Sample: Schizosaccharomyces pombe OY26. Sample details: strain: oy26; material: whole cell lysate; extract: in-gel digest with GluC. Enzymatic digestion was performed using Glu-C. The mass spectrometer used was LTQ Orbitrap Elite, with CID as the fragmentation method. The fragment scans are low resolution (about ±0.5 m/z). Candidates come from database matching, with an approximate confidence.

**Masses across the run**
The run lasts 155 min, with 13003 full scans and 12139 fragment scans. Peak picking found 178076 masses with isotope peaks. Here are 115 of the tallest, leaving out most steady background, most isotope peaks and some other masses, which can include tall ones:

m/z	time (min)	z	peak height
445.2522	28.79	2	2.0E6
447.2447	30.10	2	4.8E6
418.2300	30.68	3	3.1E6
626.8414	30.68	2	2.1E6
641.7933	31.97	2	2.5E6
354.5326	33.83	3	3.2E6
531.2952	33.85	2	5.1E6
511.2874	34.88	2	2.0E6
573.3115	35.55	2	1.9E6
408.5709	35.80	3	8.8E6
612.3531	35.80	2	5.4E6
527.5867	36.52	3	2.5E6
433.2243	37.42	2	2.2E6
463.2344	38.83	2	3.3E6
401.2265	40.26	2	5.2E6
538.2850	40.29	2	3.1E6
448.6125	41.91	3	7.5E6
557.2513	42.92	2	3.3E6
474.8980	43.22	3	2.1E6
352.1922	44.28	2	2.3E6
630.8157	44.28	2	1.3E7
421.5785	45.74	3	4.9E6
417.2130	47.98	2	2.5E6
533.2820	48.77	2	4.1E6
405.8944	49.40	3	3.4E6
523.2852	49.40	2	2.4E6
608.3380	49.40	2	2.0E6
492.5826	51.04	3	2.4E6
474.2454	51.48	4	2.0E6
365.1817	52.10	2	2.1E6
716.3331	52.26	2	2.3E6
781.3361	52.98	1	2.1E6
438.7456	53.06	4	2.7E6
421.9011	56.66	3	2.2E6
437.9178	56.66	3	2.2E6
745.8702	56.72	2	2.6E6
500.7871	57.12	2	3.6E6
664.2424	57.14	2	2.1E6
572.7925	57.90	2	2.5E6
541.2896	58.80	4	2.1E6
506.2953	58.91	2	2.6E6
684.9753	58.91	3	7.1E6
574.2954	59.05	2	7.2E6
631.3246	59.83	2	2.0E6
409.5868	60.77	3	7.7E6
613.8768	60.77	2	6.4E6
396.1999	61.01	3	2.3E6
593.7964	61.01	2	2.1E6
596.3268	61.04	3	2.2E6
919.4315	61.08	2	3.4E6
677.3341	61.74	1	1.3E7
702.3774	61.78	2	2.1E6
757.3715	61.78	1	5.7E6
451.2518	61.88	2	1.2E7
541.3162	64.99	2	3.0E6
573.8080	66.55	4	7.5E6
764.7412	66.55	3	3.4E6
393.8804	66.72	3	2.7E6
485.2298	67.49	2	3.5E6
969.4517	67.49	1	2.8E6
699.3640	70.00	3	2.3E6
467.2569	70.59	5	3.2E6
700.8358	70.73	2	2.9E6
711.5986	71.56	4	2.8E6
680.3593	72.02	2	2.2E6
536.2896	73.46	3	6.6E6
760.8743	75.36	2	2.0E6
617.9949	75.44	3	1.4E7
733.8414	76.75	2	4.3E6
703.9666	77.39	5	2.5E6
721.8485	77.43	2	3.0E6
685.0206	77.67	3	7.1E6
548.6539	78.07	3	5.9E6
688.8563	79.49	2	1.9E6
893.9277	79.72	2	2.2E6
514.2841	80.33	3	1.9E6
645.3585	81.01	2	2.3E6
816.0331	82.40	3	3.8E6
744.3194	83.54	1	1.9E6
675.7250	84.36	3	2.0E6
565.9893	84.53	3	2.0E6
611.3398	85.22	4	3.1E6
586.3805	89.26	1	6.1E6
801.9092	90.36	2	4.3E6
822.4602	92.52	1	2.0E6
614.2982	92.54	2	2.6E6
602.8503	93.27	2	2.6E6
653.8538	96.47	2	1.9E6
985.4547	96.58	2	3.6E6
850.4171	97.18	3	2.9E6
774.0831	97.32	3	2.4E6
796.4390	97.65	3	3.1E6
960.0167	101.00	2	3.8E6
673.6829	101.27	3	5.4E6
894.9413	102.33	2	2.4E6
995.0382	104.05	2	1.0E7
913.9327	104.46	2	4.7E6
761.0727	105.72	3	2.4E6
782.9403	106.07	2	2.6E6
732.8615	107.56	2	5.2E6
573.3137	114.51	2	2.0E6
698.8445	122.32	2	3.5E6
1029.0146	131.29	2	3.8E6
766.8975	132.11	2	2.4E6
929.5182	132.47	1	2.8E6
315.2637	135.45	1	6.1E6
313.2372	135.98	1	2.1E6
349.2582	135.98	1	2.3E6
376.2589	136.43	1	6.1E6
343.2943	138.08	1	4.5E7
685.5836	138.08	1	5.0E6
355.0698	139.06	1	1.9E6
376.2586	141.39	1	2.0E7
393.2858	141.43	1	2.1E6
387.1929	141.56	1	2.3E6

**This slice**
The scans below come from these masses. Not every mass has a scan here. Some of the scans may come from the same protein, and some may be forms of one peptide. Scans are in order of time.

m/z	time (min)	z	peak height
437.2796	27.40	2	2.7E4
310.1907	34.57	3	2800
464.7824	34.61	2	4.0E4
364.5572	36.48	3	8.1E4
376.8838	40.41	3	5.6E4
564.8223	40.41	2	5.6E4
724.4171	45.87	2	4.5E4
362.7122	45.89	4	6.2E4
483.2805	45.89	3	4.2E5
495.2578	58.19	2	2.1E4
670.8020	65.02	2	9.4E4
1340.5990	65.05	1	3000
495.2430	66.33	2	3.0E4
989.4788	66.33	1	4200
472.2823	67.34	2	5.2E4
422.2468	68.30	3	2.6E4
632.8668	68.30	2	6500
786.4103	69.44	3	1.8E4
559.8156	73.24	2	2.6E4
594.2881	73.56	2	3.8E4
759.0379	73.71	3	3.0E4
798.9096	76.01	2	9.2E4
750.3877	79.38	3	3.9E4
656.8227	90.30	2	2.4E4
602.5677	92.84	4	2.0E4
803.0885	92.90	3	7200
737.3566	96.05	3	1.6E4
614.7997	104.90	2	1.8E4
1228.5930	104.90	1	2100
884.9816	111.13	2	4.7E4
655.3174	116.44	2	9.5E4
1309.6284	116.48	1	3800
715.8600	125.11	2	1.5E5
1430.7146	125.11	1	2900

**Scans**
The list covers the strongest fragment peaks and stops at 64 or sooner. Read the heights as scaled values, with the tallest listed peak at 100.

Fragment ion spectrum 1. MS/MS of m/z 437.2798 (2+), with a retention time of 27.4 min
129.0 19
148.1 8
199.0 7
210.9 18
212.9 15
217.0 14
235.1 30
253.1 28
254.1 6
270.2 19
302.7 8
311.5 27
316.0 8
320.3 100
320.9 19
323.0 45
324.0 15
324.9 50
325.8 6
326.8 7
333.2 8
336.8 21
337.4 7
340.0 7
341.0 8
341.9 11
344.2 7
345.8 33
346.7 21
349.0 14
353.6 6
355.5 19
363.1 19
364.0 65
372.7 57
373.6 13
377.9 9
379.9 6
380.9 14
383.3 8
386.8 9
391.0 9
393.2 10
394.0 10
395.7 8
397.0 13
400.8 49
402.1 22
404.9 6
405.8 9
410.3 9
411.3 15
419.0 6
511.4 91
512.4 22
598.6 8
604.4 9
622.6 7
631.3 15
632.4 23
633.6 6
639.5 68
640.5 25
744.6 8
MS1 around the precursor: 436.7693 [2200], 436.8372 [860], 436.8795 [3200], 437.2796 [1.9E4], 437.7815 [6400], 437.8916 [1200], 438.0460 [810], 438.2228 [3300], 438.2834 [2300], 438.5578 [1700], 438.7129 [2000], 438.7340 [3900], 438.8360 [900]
Putative peptide: LRIKKSE
Conf.: very high, 99%
Peak assignments: 320.3 b5²⁺, 511.4 b4, 639.5 b5, 364.0 b6²⁺, 235.1 y2, 253.1 b2-NH3, 640.5 b5+i, 512.4 b4+i, 363.1 y3, 270.2 b2, 380.9 y6²⁺, 604.4 y5, 302.7 y5²⁺, 383.3 b3, 148.1 y1, 622.6 b5-NH3

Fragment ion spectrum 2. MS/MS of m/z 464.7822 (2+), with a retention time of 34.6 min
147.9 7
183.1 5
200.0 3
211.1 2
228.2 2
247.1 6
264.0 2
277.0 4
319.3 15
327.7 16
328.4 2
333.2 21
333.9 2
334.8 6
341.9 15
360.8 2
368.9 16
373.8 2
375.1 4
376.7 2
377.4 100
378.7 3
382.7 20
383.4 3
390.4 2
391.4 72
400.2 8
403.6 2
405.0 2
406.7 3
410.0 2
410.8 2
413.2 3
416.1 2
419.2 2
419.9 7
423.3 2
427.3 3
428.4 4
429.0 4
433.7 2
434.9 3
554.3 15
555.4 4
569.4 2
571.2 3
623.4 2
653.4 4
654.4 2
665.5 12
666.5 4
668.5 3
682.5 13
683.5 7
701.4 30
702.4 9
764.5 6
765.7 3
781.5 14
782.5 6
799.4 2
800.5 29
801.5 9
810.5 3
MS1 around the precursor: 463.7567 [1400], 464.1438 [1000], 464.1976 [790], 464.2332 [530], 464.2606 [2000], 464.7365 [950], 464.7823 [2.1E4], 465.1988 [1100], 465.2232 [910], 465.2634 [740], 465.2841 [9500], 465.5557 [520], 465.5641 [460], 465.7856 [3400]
Putative peptide: KVARNIVE
Conf.: high, 90%
Peak assignments: 391.4 b7²⁺, 701.4 y6, 800.5 y7, 341.9 b6²⁺, 781.5 b7, 682.5 b6, 665.5 b6-NH3, 702.4 y6+i, 801.5 y7+i, 764.5 b7-NH3, 247.1 y2, 666.5 b6-NH3+i, 211.1 b2-NH3, 569.4 b5, 228.2 b2

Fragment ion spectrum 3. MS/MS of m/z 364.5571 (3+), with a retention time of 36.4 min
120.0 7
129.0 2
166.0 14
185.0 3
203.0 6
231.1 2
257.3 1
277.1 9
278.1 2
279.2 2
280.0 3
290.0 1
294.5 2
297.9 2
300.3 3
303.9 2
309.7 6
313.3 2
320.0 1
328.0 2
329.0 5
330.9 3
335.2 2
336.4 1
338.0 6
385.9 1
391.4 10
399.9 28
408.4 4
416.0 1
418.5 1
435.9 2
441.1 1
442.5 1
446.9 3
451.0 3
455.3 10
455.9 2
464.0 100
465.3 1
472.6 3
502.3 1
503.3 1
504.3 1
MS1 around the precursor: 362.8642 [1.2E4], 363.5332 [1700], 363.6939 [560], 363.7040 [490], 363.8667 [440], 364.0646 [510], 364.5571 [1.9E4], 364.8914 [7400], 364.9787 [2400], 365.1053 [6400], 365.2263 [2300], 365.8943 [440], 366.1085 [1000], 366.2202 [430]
Putative peptide: KKTKGAAIQF
Conf.: moderate, 75%
Other possibilities: none of these [very low, 25%]
Peak assignments: 464.0 b9²⁺, 399.9 b8²⁺, 166.0 y1, 455.3 b9-NH3²⁺ or b9-H2O²⁺, 277.1 y2-NH3, 120.0 imm F

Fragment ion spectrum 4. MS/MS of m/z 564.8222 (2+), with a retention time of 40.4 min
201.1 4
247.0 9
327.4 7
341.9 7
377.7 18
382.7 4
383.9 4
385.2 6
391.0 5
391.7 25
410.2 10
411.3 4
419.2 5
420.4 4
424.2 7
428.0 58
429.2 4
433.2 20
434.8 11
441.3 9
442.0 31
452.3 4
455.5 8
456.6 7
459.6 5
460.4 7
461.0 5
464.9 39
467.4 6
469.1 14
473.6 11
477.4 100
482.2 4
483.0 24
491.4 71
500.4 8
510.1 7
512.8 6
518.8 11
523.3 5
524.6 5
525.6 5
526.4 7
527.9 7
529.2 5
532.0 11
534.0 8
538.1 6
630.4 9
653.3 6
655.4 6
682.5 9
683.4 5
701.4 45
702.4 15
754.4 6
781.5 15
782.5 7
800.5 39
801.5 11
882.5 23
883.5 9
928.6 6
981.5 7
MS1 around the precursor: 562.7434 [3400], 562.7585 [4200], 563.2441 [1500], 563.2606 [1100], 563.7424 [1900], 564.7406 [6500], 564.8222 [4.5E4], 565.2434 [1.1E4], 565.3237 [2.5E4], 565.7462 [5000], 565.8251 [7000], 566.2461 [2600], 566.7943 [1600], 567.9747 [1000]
Compared with scan 2, this peptide measures about 200.08 Da heavier. Shared peaks include that scan's y2, y6 and y7. Shifted by that mass, divided by the ion's charge: that scan's b6 to 882.5 (b8 here), b6²⁺ to 442.0 (b8²⁺ here), b7 to 981.5 (b9 here), b7²⁺ to 491.4 (b9²⁺ here).
Putative peptide: AEKVARNIVE
Conf.: very high, 99%
Peak assignments: 491.4 b9²⁺, 701.4 y6, 464.9 y8²⁺, 800.5 y7, 442.0 b8²⁺, 882.5 b8, 702.4 y6+i, 801.5 y7+i, 410.2 b4-H2O, 883.5 b8+i, 247.0 y2, 630.4 y5, 981.5 b9, 655.4 b6, 928.6 y8, 201.1 b2, 482.2 b5-NH3

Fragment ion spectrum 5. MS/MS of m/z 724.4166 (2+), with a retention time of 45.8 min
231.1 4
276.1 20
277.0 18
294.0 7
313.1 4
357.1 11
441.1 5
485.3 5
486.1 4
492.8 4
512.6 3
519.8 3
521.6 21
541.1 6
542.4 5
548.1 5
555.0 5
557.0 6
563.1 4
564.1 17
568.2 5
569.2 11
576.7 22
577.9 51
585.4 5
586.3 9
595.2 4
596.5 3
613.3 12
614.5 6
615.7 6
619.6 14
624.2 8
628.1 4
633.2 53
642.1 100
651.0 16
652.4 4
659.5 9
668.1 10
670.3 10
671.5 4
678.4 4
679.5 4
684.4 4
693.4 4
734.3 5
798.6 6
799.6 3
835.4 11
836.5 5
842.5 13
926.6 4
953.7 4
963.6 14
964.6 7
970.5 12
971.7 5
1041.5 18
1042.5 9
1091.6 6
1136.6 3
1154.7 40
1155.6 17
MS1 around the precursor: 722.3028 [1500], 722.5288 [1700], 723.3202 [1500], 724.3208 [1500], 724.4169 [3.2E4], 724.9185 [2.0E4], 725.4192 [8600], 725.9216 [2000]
Putative peptide: LGGEKKTKGAAIQF
Conf.: very high, 99%
Peak assignments: 642.1 b13²⁺, 577.9 b12²⁺, 1154.7 b12, 276.1 y2-H2O, 1041.5 b11, 1155.6 b12+i, 963.6 y9, 842.5 b8, 970.5 b10, 613.3 b6, 357.1 b4, 835.4 y8, 668.1 y13²⁺, 1042.5 b11+i, 964.6 y9+i, 294.0 y2, 1091.6 y10, 971.7 b10+i, 485.3 b5, 585.4 a6, 836.5 y8+i, 734.3 y7, 1136.6 b12-H2O

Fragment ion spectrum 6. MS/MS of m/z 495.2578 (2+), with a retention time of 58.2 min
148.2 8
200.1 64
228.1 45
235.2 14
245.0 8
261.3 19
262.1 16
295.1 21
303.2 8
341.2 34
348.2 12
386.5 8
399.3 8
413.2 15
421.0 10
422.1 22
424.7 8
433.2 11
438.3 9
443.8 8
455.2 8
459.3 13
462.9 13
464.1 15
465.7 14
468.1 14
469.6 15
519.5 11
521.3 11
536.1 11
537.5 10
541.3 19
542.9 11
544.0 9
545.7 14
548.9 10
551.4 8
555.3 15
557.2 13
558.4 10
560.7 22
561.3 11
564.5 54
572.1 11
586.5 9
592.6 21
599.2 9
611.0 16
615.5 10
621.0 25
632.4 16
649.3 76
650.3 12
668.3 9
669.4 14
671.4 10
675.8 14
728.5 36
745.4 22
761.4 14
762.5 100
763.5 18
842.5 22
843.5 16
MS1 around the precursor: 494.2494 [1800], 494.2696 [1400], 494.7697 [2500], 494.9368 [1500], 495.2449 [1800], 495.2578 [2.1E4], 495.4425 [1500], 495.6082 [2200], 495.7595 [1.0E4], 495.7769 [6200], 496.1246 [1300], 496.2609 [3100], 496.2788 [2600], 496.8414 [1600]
Putative peptide: NLLKC[Carbamidomethyl]VNE
Conf.: very high, 99%
Peak assignments: 762.5 y6, 649.3 y5, 200.1 a2, 228.1 b2, 728.5 b6, 341.2 b3, 745.4 y6-NH3, 842.5 b7, 763.5 y6+i, 262.1 y2, 650.3 y5+i, 521.3 y4, 438.3 y7²⁺, 148.2 y1

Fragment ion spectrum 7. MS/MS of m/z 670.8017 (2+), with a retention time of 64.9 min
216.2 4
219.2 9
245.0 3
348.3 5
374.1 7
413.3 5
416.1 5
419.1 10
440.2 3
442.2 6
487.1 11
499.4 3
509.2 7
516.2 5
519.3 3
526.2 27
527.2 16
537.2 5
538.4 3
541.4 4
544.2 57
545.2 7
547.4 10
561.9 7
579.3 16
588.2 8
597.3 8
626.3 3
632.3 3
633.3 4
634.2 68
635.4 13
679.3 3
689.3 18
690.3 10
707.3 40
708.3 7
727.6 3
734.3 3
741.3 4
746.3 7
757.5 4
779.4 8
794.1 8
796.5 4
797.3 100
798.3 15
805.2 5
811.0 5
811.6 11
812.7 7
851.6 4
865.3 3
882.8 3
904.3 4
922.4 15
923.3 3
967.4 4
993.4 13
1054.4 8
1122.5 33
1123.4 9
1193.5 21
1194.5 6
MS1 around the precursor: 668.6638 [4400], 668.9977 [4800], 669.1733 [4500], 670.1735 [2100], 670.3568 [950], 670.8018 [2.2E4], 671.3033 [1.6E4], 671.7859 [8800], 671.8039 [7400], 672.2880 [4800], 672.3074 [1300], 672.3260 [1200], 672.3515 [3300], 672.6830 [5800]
Putative peptide: SQASGIYSQAEAE
Conf.: very high, 99%
Peak assignments: 797.3 y7, 634.2 y6, 544.2 b6, 707.3 b7, 1122.5 b11, 526.2 b6-H2O, 1193.5 b12, 689.3 b7-H2O, 798.3 y7+i, 922.4 b9, 993.4 b10, 419.1 y4, 219.2 y2, 1123.4 b11+i, 779.4 y7-H2O, 1054.4 y10, 545.2 b6+i, 374.1 b4, 708.3 b7+i, 1194.5 b12+i, 516.2 a6, 967.4 y9, 904.3 b9-H2O, 216.2 b2, 923.3 b9+i, 679.3 a7

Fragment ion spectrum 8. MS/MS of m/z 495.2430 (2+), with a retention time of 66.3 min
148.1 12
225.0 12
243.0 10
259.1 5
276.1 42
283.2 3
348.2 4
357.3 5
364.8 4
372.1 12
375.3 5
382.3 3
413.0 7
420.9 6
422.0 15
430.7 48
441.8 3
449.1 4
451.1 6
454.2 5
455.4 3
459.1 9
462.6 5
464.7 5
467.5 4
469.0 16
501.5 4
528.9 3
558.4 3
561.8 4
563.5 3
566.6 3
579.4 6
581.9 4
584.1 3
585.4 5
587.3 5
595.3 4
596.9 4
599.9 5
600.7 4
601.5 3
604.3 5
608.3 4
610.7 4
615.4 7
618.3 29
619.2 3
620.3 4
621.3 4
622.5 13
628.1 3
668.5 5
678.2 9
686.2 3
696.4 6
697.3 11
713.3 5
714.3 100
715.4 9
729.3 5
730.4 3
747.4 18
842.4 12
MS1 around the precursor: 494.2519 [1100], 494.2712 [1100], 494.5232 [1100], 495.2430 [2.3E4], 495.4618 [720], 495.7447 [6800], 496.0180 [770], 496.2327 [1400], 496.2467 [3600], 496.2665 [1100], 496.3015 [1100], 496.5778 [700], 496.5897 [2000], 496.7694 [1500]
Putative peptide: [Acetyl]-SLEENVKE
Conf.: high, 90%
Other possibilities: ELEQDVKE [very low, 10%]
The fragments do not clearly separate these candidates.
Peak assignments for the first candidate: 714.3 b6, 430.7 y7²⁺, 276.1 y2, 618.3 y5, 747.4 y6, 225.0 b2-H2O, 148.1 y1, 842.4 b7, 372.1 b3, 697.3 b6-NH3, 243.0 b2, 715.4 b6+i, 615.4 b5, 696.4 b6-H2O, 729.3 y6-H2O, 375.3 y3, 357.3 y3-H2O, 259.1 y2-NH3, 587.3 a5, 619.2 y5+i

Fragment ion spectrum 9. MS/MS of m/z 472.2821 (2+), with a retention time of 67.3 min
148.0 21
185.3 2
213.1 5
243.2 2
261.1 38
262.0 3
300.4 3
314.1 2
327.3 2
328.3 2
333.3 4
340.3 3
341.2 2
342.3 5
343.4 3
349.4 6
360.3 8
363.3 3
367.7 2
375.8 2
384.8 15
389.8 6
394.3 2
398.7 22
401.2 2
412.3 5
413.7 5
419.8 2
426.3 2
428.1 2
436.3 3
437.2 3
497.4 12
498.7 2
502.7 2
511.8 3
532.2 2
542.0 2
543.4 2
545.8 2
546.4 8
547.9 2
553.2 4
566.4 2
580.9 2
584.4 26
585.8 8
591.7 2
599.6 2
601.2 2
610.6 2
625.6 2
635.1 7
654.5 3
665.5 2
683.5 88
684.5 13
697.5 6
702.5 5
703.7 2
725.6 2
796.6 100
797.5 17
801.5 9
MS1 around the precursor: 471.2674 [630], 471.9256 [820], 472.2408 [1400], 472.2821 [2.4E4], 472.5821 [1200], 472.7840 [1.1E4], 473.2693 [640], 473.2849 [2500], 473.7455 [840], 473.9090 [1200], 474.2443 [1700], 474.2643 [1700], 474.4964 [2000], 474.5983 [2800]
Putative peptide: AAVRVSVLE
Conf.: very high, 99%
Peak assignments: 796.6 b8, 683.5 b7, 261.1 y2, 584.4 b6, 148.0 y1, 797.5 b8+i, 497.4 b5, 801.5 y7, 360.3 y3, 546.4 y5, 702.5 y6, 566.4 b6-H2O, 665.5 b7-H2O, 243.2 y2-H2O

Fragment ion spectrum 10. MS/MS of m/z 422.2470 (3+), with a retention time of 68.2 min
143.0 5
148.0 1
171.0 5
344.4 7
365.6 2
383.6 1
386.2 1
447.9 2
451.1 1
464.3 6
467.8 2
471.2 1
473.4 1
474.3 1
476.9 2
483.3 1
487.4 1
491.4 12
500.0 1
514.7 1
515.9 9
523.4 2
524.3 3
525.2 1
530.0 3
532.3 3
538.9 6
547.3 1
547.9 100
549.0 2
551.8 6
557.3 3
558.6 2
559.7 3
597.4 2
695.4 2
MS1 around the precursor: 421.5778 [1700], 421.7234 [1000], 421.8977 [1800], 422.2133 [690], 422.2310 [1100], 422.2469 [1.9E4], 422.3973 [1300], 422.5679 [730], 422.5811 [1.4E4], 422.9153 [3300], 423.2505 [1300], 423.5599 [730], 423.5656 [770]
Putative peptide: AVLSSHLPKIAE
Conf.: very high, 99%
Peak assignments: 547.9 y10²⁺, 491.4 y9²⁺, 538.9 y10-H2O²⁺, 171.0 b2, 557.3 y5, 597.4 y11²⁺, 447.9 y8²⁺

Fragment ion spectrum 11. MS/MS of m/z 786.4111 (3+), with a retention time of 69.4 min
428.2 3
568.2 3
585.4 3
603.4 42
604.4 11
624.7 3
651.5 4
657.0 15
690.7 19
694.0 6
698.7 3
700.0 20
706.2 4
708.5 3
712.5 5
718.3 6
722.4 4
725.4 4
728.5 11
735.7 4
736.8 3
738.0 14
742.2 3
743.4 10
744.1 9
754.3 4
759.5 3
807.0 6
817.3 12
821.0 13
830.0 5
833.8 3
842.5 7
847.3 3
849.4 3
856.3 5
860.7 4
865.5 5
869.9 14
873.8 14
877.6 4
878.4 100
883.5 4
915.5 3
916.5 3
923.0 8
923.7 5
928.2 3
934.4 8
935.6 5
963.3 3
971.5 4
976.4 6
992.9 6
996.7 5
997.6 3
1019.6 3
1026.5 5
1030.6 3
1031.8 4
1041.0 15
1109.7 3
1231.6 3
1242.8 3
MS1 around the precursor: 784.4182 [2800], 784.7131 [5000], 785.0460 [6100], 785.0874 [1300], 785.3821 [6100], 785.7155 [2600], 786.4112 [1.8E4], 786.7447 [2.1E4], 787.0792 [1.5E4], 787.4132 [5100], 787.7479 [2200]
Putative peptide: NNQRVIGTLLGTRSEDGREIE
Conf.: very high, 99%
Peak assignments: 878.4 b16²⁺, 603.4 y5, 700.0 b19³⁺, 657.0 b18³⁺, 873.8 y16²⁺, 738.0 y13²⁺, 817.3 y15²⁺, 604.4 y5+i, 923.0 y17²⁺, 934.4 y8, 718.3 y6, 935.6 y8+i, 996.7 b9, 712.5 b13²⁺, 883.5 b8, 725.4 b6, 847.3 y7, 1109.7 b10, 997.6 b9+i, 916.5 y8-H2O

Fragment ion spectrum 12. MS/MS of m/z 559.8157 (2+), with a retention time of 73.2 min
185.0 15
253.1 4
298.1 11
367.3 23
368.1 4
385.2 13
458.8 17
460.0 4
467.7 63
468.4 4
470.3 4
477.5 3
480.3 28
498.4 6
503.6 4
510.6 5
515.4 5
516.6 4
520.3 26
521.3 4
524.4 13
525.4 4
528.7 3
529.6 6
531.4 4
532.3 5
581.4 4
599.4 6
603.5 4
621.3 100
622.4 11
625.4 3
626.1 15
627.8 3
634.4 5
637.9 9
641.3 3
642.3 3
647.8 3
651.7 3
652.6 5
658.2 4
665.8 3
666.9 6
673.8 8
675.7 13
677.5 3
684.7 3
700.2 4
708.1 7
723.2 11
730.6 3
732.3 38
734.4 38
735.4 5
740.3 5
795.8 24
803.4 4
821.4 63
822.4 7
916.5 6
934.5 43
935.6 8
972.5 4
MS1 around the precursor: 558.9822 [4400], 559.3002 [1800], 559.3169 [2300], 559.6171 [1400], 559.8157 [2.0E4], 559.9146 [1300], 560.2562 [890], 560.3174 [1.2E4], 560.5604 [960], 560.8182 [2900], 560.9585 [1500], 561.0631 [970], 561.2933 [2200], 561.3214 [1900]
Putative peptide: AILSITC[Carbamidomethyl]NVK
Conf.: very high, 99%
Peak assignments: 621.3 y5, 467.7 y8²⁺, 821.4 y7, 934.5 y8, 734.4 y6, 480.3 b5-H2O, 520.3 y4, 367.3 b4-H2O, 458.8 y8-H2O²⁺, 185.0 b2, 524.4 y9²⁺, 385.2 b4, 298.1 b3, 622.4 y5+i, 935.6 y8+i, 822.4 y7+i, 599.4 b6, 916.5 y8-H2O, 498.4 b5, 735.4 y6+i, 972.5 b9, 521.3 y4+i, 581.4 b6-H2O, 803.4 y7-H2O

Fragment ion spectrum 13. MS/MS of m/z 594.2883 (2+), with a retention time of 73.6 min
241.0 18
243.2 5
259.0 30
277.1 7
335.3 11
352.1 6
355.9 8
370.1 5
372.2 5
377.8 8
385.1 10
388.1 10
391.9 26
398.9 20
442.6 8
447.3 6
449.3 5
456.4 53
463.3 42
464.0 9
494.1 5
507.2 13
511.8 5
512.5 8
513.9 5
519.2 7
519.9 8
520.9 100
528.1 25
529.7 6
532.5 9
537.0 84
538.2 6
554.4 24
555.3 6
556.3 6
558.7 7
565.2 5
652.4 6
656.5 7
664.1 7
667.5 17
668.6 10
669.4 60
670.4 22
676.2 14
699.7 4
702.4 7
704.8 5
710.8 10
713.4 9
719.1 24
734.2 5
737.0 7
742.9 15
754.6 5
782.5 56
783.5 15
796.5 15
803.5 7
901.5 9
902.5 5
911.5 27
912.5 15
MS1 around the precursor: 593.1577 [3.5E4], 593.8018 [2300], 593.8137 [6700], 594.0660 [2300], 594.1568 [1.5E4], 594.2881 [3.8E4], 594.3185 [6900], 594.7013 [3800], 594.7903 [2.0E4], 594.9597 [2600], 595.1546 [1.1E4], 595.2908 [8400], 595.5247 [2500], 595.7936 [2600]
Putative peptide: unknown

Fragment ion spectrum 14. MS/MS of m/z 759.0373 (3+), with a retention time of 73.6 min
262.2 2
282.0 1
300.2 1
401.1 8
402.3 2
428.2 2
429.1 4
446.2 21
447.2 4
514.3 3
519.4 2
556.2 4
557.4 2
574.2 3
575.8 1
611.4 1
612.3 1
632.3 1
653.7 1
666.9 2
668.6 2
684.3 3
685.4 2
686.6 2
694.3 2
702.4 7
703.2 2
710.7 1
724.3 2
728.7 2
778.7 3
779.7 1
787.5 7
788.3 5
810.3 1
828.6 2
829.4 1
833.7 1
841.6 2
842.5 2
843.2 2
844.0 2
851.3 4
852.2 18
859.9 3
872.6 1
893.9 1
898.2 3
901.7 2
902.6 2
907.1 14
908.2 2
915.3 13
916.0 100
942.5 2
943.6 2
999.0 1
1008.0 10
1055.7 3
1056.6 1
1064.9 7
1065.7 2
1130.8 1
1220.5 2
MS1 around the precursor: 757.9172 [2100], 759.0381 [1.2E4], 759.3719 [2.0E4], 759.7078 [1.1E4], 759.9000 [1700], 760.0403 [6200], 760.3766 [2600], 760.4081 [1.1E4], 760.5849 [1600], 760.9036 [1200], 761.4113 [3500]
Putative peptide: SSNKSKYFISGGFAVQQPSNE
Conf.: high, 90%
Peak assignments: 446.2 y4, 915.3 b17²⁺, 1008.0 b19²⁺, 787.5 b15²⁺, 1064.9 b20²⁺, 429.1 y4-NH3, 556.2 y5-H2O, 447.2 y4+i, 574.2 y5, 1055.7 b9, 684.3 y6-H2O, 262.2 y2, 428.2 y4-H2O, 1220.5 y12, 942.5 b8, 1056.6 b9+i

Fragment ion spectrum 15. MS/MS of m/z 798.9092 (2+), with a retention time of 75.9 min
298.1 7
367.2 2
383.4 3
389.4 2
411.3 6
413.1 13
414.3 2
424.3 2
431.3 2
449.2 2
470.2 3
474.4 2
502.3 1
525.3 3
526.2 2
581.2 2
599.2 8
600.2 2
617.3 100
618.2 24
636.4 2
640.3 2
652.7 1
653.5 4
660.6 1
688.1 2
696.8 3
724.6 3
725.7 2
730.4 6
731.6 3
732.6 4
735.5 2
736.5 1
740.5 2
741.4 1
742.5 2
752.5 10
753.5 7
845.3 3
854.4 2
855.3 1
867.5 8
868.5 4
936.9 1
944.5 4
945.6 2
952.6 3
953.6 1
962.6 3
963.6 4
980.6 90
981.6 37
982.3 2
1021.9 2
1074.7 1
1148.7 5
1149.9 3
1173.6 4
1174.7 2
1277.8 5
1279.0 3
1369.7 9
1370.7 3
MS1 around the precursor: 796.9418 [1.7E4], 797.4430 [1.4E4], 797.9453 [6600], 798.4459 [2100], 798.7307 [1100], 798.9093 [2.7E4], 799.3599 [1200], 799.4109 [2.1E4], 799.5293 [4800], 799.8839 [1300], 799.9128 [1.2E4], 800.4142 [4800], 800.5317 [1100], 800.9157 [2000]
Putative peptide: KVPVTQVDIPAEDGE
Conf.: very high, 99%
Peak assignments: 617.3 y6, 980.6 b9, 981.6 b9+i, 618.2 y6+i, 752.5 b7, 1369.7 y13, 599.2 y6-H2O, 867.5 b8, 730.4 y7, 1148.7 b11, 1277.8 b12, 944.5 y9, 653.5 b6, 1173.6 y11, 868.5 b8+i, 963.6 b9-NH3, 962.6 b9-H2O, 1370.7 y13+i, 952.6 a9, 525.3 b5, 1279.0 b12+i, 724.6 a7, 845.3 y8, 1174.7 y11+i, 945.6 y9+i, 424.3 b4, 735.5 b7-NH3, 636.4 b6-NH3, 600.2 y6-H2O+i, 449.2 y4, 736.5 b7-NH3+i

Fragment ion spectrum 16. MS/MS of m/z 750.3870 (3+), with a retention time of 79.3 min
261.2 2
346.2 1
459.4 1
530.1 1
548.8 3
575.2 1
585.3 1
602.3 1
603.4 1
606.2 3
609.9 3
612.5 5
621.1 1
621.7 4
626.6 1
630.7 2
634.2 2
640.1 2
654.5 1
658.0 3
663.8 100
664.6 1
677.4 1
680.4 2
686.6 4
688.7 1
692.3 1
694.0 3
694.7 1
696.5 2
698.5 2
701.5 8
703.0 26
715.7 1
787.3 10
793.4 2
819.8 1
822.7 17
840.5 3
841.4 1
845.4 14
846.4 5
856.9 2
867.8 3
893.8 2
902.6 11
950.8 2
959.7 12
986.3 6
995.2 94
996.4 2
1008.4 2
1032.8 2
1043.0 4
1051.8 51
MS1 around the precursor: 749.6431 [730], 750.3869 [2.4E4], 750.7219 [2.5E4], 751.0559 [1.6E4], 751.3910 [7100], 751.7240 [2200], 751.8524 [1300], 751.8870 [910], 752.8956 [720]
Putative peptide: LASKLVLDGKTDYPAAC[Carbamidomethyl]NAIE
Conf.: very high, 99%
Peak assignments: 663.8 b19³⁺, 995.2 b19²⁺, 1051.8 b20²⁺, 703.0 b13²⁺, 822.7 b16²⁺, 845.4 y8, 959.7 b18²⁺, 902.6 b17²⁺, 787.3 b15²⁺, 701.5 b20³⁺, 986.3 b19-H2O²⁺, 846.4 y8+i, 612.5 b6, 621.7 b12²⁺, 840.5 b8, 694.0 b13-H2O²⁺, 606.2 y5, 548.8 b16³⁺, 841.4 b8+i

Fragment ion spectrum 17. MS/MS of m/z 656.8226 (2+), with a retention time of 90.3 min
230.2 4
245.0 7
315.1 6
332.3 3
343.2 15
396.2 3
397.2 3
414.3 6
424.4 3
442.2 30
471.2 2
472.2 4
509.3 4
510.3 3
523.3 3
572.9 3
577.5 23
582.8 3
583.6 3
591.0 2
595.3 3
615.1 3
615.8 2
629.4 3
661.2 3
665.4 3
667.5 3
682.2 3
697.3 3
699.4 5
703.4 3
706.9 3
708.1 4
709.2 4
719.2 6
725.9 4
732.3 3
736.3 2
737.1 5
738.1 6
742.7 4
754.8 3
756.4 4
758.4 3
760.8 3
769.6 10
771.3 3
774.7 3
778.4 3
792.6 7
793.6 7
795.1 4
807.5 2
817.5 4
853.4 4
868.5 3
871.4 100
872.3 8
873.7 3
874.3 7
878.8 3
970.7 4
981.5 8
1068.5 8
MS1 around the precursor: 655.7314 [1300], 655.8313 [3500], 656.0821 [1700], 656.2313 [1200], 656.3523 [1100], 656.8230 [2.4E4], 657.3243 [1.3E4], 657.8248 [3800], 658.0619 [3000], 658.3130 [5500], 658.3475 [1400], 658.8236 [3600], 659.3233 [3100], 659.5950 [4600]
Putative peptide: DGGIVPGASVGASPE
Conf.: very high, 99%
Peak assignments: 871.4 y10, 442.2 b5, 343.2 b4, 872.3 y10+i, 1068.5 b13, 981.5 b12, 245.0 y2, 414.3 a5, 756.4 y9-H2O, 332.3 y3, 736.3 b9-H2O

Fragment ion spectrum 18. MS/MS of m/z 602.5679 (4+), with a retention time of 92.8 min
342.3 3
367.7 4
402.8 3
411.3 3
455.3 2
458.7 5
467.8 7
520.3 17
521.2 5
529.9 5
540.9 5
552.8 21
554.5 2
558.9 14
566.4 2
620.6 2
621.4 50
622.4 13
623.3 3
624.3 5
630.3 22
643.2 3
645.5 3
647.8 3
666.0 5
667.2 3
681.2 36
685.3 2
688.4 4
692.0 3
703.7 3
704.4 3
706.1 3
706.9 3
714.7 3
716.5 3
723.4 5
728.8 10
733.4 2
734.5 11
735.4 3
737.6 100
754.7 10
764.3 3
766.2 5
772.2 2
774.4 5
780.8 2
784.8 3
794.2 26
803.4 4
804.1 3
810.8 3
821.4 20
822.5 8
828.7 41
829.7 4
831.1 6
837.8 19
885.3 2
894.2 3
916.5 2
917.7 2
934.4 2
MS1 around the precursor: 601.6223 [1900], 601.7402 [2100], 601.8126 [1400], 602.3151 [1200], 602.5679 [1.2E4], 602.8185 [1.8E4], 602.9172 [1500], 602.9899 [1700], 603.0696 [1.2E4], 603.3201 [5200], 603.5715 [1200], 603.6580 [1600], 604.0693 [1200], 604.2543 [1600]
Against scan 12, this peptide measures about 1288.63 Da heavier. Shared peaks include that scan's y4, y5, y6, y7 and y8.
Putative peptide: TSSQKNSDKVVDAILSITC[Carbamidomethyl]NVK
Conf.: very high, 99%
Peak assignments: 737.6 b14²⁺, 621.4 y5, 828.7 b16-H2O²⁺, 681.2 b13²⁺, 794.2 b15²⁺, 630.3 b18³⁺, 821.4 y7, 837.8 b16²⁺ or y15²⁺, 520.3 y4, 558.9 b16³⁺, 622.4 y5+i, 734.5 y6, 728.8 b14-H2O²⁺ or b14-NH3²⁺, 754.7 b21³⁺, 822.5 y7+i, 521.2 y4+i, 735.4 y6+i, 934.4 y8, 733.4 b7

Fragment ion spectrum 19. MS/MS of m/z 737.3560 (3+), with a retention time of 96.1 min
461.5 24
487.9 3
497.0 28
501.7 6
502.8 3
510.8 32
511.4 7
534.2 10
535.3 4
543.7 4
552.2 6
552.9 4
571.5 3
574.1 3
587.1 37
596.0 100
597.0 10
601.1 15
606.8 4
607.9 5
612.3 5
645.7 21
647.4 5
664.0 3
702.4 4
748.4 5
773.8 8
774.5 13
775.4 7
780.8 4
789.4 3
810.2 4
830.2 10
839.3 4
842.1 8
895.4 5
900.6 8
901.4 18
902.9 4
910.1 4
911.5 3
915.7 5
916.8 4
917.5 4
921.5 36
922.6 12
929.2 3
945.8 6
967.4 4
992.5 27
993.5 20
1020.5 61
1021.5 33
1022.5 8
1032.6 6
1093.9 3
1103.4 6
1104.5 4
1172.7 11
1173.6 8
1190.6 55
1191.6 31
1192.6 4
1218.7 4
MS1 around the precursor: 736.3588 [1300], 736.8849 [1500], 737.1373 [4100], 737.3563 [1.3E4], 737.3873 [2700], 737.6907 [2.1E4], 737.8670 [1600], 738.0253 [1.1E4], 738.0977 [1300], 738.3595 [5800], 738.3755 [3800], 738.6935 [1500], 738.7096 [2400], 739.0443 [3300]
Putative peptide: RLADSC[Carbamidomethyl]AFVPTPFTIRDDE
Conf.: very high, 99%
Peak assignments: 596.0 y10²⁺, 1020.5 b9, 1190.6 y10, 587.1 y10-H2O²⁺, 921.5 b8, 1021.5 b9+i, 510.8 b9²⁺, 1191.6 y10+i, 497.0 y8²⁺, 992.5 y8, 461.5 b8²⁺, 645.7 y11²⁺, 993.5 y8+i, 601.1 b11-H2O²⁺, 774.5 b7, 922.6 b8+i, 830.2 b15-H2O²⁺, 534.2 y4, 773.8 b14-H2O²⁺ or b14-NH3²⁺, 775.4 b7+i, 895.4 y7, 748.4 y6, 647.4 y5, 1218.7 b11, 535.3 y4+i

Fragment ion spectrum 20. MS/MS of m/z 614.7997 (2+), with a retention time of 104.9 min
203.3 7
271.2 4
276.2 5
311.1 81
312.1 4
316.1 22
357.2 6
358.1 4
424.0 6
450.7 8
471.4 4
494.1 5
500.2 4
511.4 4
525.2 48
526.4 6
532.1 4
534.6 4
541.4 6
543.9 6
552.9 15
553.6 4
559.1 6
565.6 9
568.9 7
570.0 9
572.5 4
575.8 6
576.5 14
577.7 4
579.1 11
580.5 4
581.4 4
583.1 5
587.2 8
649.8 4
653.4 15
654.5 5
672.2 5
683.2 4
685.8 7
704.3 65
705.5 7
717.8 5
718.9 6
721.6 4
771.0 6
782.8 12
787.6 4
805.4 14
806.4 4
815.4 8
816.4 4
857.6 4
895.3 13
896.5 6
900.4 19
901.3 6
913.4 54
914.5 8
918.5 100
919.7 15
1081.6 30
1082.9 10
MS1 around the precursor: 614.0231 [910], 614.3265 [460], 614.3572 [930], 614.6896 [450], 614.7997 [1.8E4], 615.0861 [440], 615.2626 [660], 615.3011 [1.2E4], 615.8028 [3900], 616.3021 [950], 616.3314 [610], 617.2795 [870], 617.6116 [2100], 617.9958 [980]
Putative peptide: MALPYQTIYE
Conf.: very high, 99%
Peak assignments: 918.5 b8, 311.1 y2, 704.3 b6, 913.4 y7, 525.2 y4, 1081.6 b9, 316.1 b3, 900.4 b8-H2O, 653.4 y5, 576.5 b5, 805.4 b7, 895.3 y7-H2O, 914.5 y7+i, 705.5 b6+i, 526.4 y4+i, 896.5 y7-H2O+i, 654.5 y5+i, 806.4 b7+i

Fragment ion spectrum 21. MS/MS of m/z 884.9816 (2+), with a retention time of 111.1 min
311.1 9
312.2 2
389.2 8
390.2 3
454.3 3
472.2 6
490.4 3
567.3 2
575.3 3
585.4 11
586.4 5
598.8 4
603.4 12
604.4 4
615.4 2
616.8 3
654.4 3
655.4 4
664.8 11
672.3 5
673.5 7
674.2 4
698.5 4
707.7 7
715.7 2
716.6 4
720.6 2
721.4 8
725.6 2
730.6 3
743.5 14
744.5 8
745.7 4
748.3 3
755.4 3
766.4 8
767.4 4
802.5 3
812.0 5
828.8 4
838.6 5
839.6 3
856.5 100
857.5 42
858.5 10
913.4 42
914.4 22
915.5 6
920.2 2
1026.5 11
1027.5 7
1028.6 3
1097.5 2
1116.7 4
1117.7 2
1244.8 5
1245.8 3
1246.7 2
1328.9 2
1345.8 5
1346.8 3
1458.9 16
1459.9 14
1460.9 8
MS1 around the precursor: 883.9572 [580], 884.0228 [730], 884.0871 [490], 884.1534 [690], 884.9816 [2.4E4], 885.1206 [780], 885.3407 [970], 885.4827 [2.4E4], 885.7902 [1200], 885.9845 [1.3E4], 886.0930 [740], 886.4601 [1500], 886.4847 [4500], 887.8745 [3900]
Against scan 20, this peptide measures about 540.36 Da heavier. Recurring here: that scan's y2 and y7. Moved by the same mass: scan 20's b3 to 856.5 (b8 here), b5 to 1116.7 (b10 here), b6 to 1244.8 (b11 here), b7 to 1345.8 (b12 here), b8 to 1458.9 (b13 here).
Putative peptide: KLVLSMALPYQTIYE
Conf.: very high, 98%
Peak assignments: 856.5 b8, 913.4 y7, 857.5 b8+i, 914.4 y7+i, 1458.9 b13, 1459.9 b13+i, 743.5 b7, 1026.5 y8, 311.1 y2, 744.5 b7+i, 1027.5 y8+i, 672.3 b6, 1244.8 b11, 1345.8 b12, 838.6 b8-H2O, 655.4 b6-NH3, 1116.7 b10, 1245.8 b11+i, 1346.8 b12+i, 454.3 b4, 654.4 b6-H2O, 725.6 b7-H2O, 1117.7 b10+i, 1097.5 y9

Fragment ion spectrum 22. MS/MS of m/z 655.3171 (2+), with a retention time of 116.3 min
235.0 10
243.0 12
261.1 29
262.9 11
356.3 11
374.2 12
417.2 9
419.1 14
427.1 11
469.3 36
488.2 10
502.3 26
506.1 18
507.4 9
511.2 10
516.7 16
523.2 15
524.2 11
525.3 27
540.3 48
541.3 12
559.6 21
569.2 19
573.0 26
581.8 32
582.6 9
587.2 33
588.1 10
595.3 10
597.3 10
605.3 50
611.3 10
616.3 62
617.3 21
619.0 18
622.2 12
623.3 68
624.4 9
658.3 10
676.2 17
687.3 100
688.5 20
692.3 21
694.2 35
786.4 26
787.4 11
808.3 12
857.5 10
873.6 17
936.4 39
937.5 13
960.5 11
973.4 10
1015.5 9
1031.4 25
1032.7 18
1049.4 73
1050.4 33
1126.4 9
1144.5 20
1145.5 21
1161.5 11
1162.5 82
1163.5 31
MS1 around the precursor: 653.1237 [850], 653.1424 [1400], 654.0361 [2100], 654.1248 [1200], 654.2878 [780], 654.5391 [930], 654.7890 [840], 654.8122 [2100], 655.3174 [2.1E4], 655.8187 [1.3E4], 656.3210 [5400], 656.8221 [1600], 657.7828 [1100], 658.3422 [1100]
Putative peptide: DFSSSVANQLLE
Conf.: very high, 99%
Peak assignments: 687.3 y6, 1162.5 b11, 1049.4 b10, 623.3 b6, 616.3 y5, 605.3 b6-H2O, 936.4 b9, 694.2 b7, 1050.4 b10+i, 1163.5 b11+i, 261.1 y2, 786.4 y7, 502.3 y4, 1031.4 b10-H2O, 1145.5 b11-NH3, 617.3 y5+i, 688.5 y6+i, 1144.5 b11-H2O, 506.1 b5-H2O, 873.6 y8, 419.1 b4-H2O, 937.5 b9+i, 374.2 y3, 808.3 b8, 262.9 b2, 960.5 y9, 787.4 y7+i, 235.0 a2, 624.4 b6+i

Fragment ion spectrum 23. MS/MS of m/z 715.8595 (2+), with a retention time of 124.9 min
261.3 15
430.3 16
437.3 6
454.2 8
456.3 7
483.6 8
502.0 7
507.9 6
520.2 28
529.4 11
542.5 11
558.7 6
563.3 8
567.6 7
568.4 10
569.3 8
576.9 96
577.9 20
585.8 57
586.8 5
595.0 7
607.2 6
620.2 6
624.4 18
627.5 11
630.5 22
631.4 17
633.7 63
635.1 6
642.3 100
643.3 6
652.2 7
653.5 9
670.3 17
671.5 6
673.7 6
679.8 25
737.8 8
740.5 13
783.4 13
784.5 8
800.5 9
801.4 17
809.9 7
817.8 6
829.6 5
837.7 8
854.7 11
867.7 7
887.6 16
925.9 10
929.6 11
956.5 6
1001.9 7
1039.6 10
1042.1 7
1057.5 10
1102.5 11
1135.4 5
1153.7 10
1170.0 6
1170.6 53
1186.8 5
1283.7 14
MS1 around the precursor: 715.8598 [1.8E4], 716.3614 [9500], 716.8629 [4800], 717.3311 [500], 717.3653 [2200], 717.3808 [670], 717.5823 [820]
Putative peptide: [Acetyl]-SAQTNSGIQQLLE
Conf.: very high, 99%
Peak assignments: 1170.6 b11, 630.5 y5, 670.3 b7-H2O, 801.4 b8, 887.6 y8, 430.3 b4, 261.3 y2, 1283.7 b12, 783.4 b8-H2O, 929.6 b9, 1057.5 b10, 1039.6 b10-H2O, 1153.7 b11-NH3, 800.5 y7, 784.5 b8-H2O+i

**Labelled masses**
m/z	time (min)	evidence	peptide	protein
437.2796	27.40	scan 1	LRIKKSE	pro1
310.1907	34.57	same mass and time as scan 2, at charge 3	KVARNIVE	vma10
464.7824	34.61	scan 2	KVARNIVE	vma10
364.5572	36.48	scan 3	KKTKGAAIQF (uncertain)	rpl42, if the peptide is right
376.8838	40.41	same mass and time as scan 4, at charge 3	AEKVARNIVE	vma10
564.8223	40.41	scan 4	AEKVARNIVE	vma10
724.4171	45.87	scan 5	LGGEKKTKGAAIQF	rpl42
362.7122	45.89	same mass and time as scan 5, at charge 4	LGGEKKTKGAAIQF	rpl42
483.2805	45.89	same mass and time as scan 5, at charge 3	LGGEKKTKGAAIQF	rpl42
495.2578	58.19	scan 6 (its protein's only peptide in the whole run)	NLLKC[Carbamidomethyl]VNE	SPAC23D3.16 (rests on one peptide)
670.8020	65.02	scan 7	SQASGIYSQAEAE	vma10
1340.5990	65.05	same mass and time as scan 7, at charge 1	SQASGIYSQAEAE	vma10
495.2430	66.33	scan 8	[Acetyl]-SLEENVKE	pro1
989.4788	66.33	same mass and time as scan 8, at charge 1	[Acetyl]-SLEENVKE	pro1
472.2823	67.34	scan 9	AAVRVSVLE	atp16
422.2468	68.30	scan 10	AVLSSHLPKIAE	pro1
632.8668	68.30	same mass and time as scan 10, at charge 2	AVLSSHLPKIAE	pro1
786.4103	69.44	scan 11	NNQRVIGTLLGTRSEDGREIE	eif3f
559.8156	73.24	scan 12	AILSITC[Carbamidomethyl]NVK	vma10
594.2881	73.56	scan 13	no label	-
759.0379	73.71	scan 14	SSNKSKYFISGGFAVQQPSNE	atp16
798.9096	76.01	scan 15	KVPVTQVDIPAEDGE	atp16
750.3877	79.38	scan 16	LASKLVLDGKTDYPAAC[Carbamidomethyl]NAIE	pro1
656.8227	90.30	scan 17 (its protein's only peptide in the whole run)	DGGIVPGASVGASPE	ach1 (rests on one peptide)
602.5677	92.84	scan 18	TSSQKNSDKVVDAILSITC[Carbamidomethyl]NVK	vma10
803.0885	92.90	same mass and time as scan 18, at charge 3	TSSQKNSDKVVDAILSITC[Carbamidomethyl]NVK	vma10
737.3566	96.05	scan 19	RLADSC[Carbamidomethyl]AFVPTPFTIRDDE	eif3f
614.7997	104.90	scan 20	MALPYQTIYE	atp16
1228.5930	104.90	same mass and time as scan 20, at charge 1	MALPYQTIYE	atp16
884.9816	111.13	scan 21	KLVLSMALPYQTIYE	atp16
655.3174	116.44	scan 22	DFSSSVANQLLE	atp16
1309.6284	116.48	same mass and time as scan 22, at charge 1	DFSSSVANQLLE	atp16
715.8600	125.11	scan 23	[Acetyl]-SAQTNSGIQQLLE	vma10
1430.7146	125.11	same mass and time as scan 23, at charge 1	[Acetyl]-SAQTNSGIQQLLE	vma10

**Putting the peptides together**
- Scans 1, 8, 10 and 16: 4 peptides of Probable gamma-glutamyl phosphate reductase (pro1, Q9UT44). These scans cover residues 2-9, 36-42, 241-261 and 268-279 of its 451 residues.
- Scans 2, 4, 7, 12, 18 and 23: 6 peptides of V-type proton ATPase subunit G (vma10, O74174). These scans cover residues 2-24, 61-73 and 87-108 of its 108 residues.
- Scans 9, 14, 15, 20, 21 and 22: 6 peptides of ATP synthase subunit delta, mitochondrial (atp16, Q9P6R6). These scans cover residues 37-66, 91-111, 124-135 and 152-160 of its 167 residues.
- Scans 11 and 19: 2 peptides of Eukaryotic translation initiation factor 3 subunit F (eif3f, O43060). These scans cover residues 43-63 and 169-187 of its 302 residues.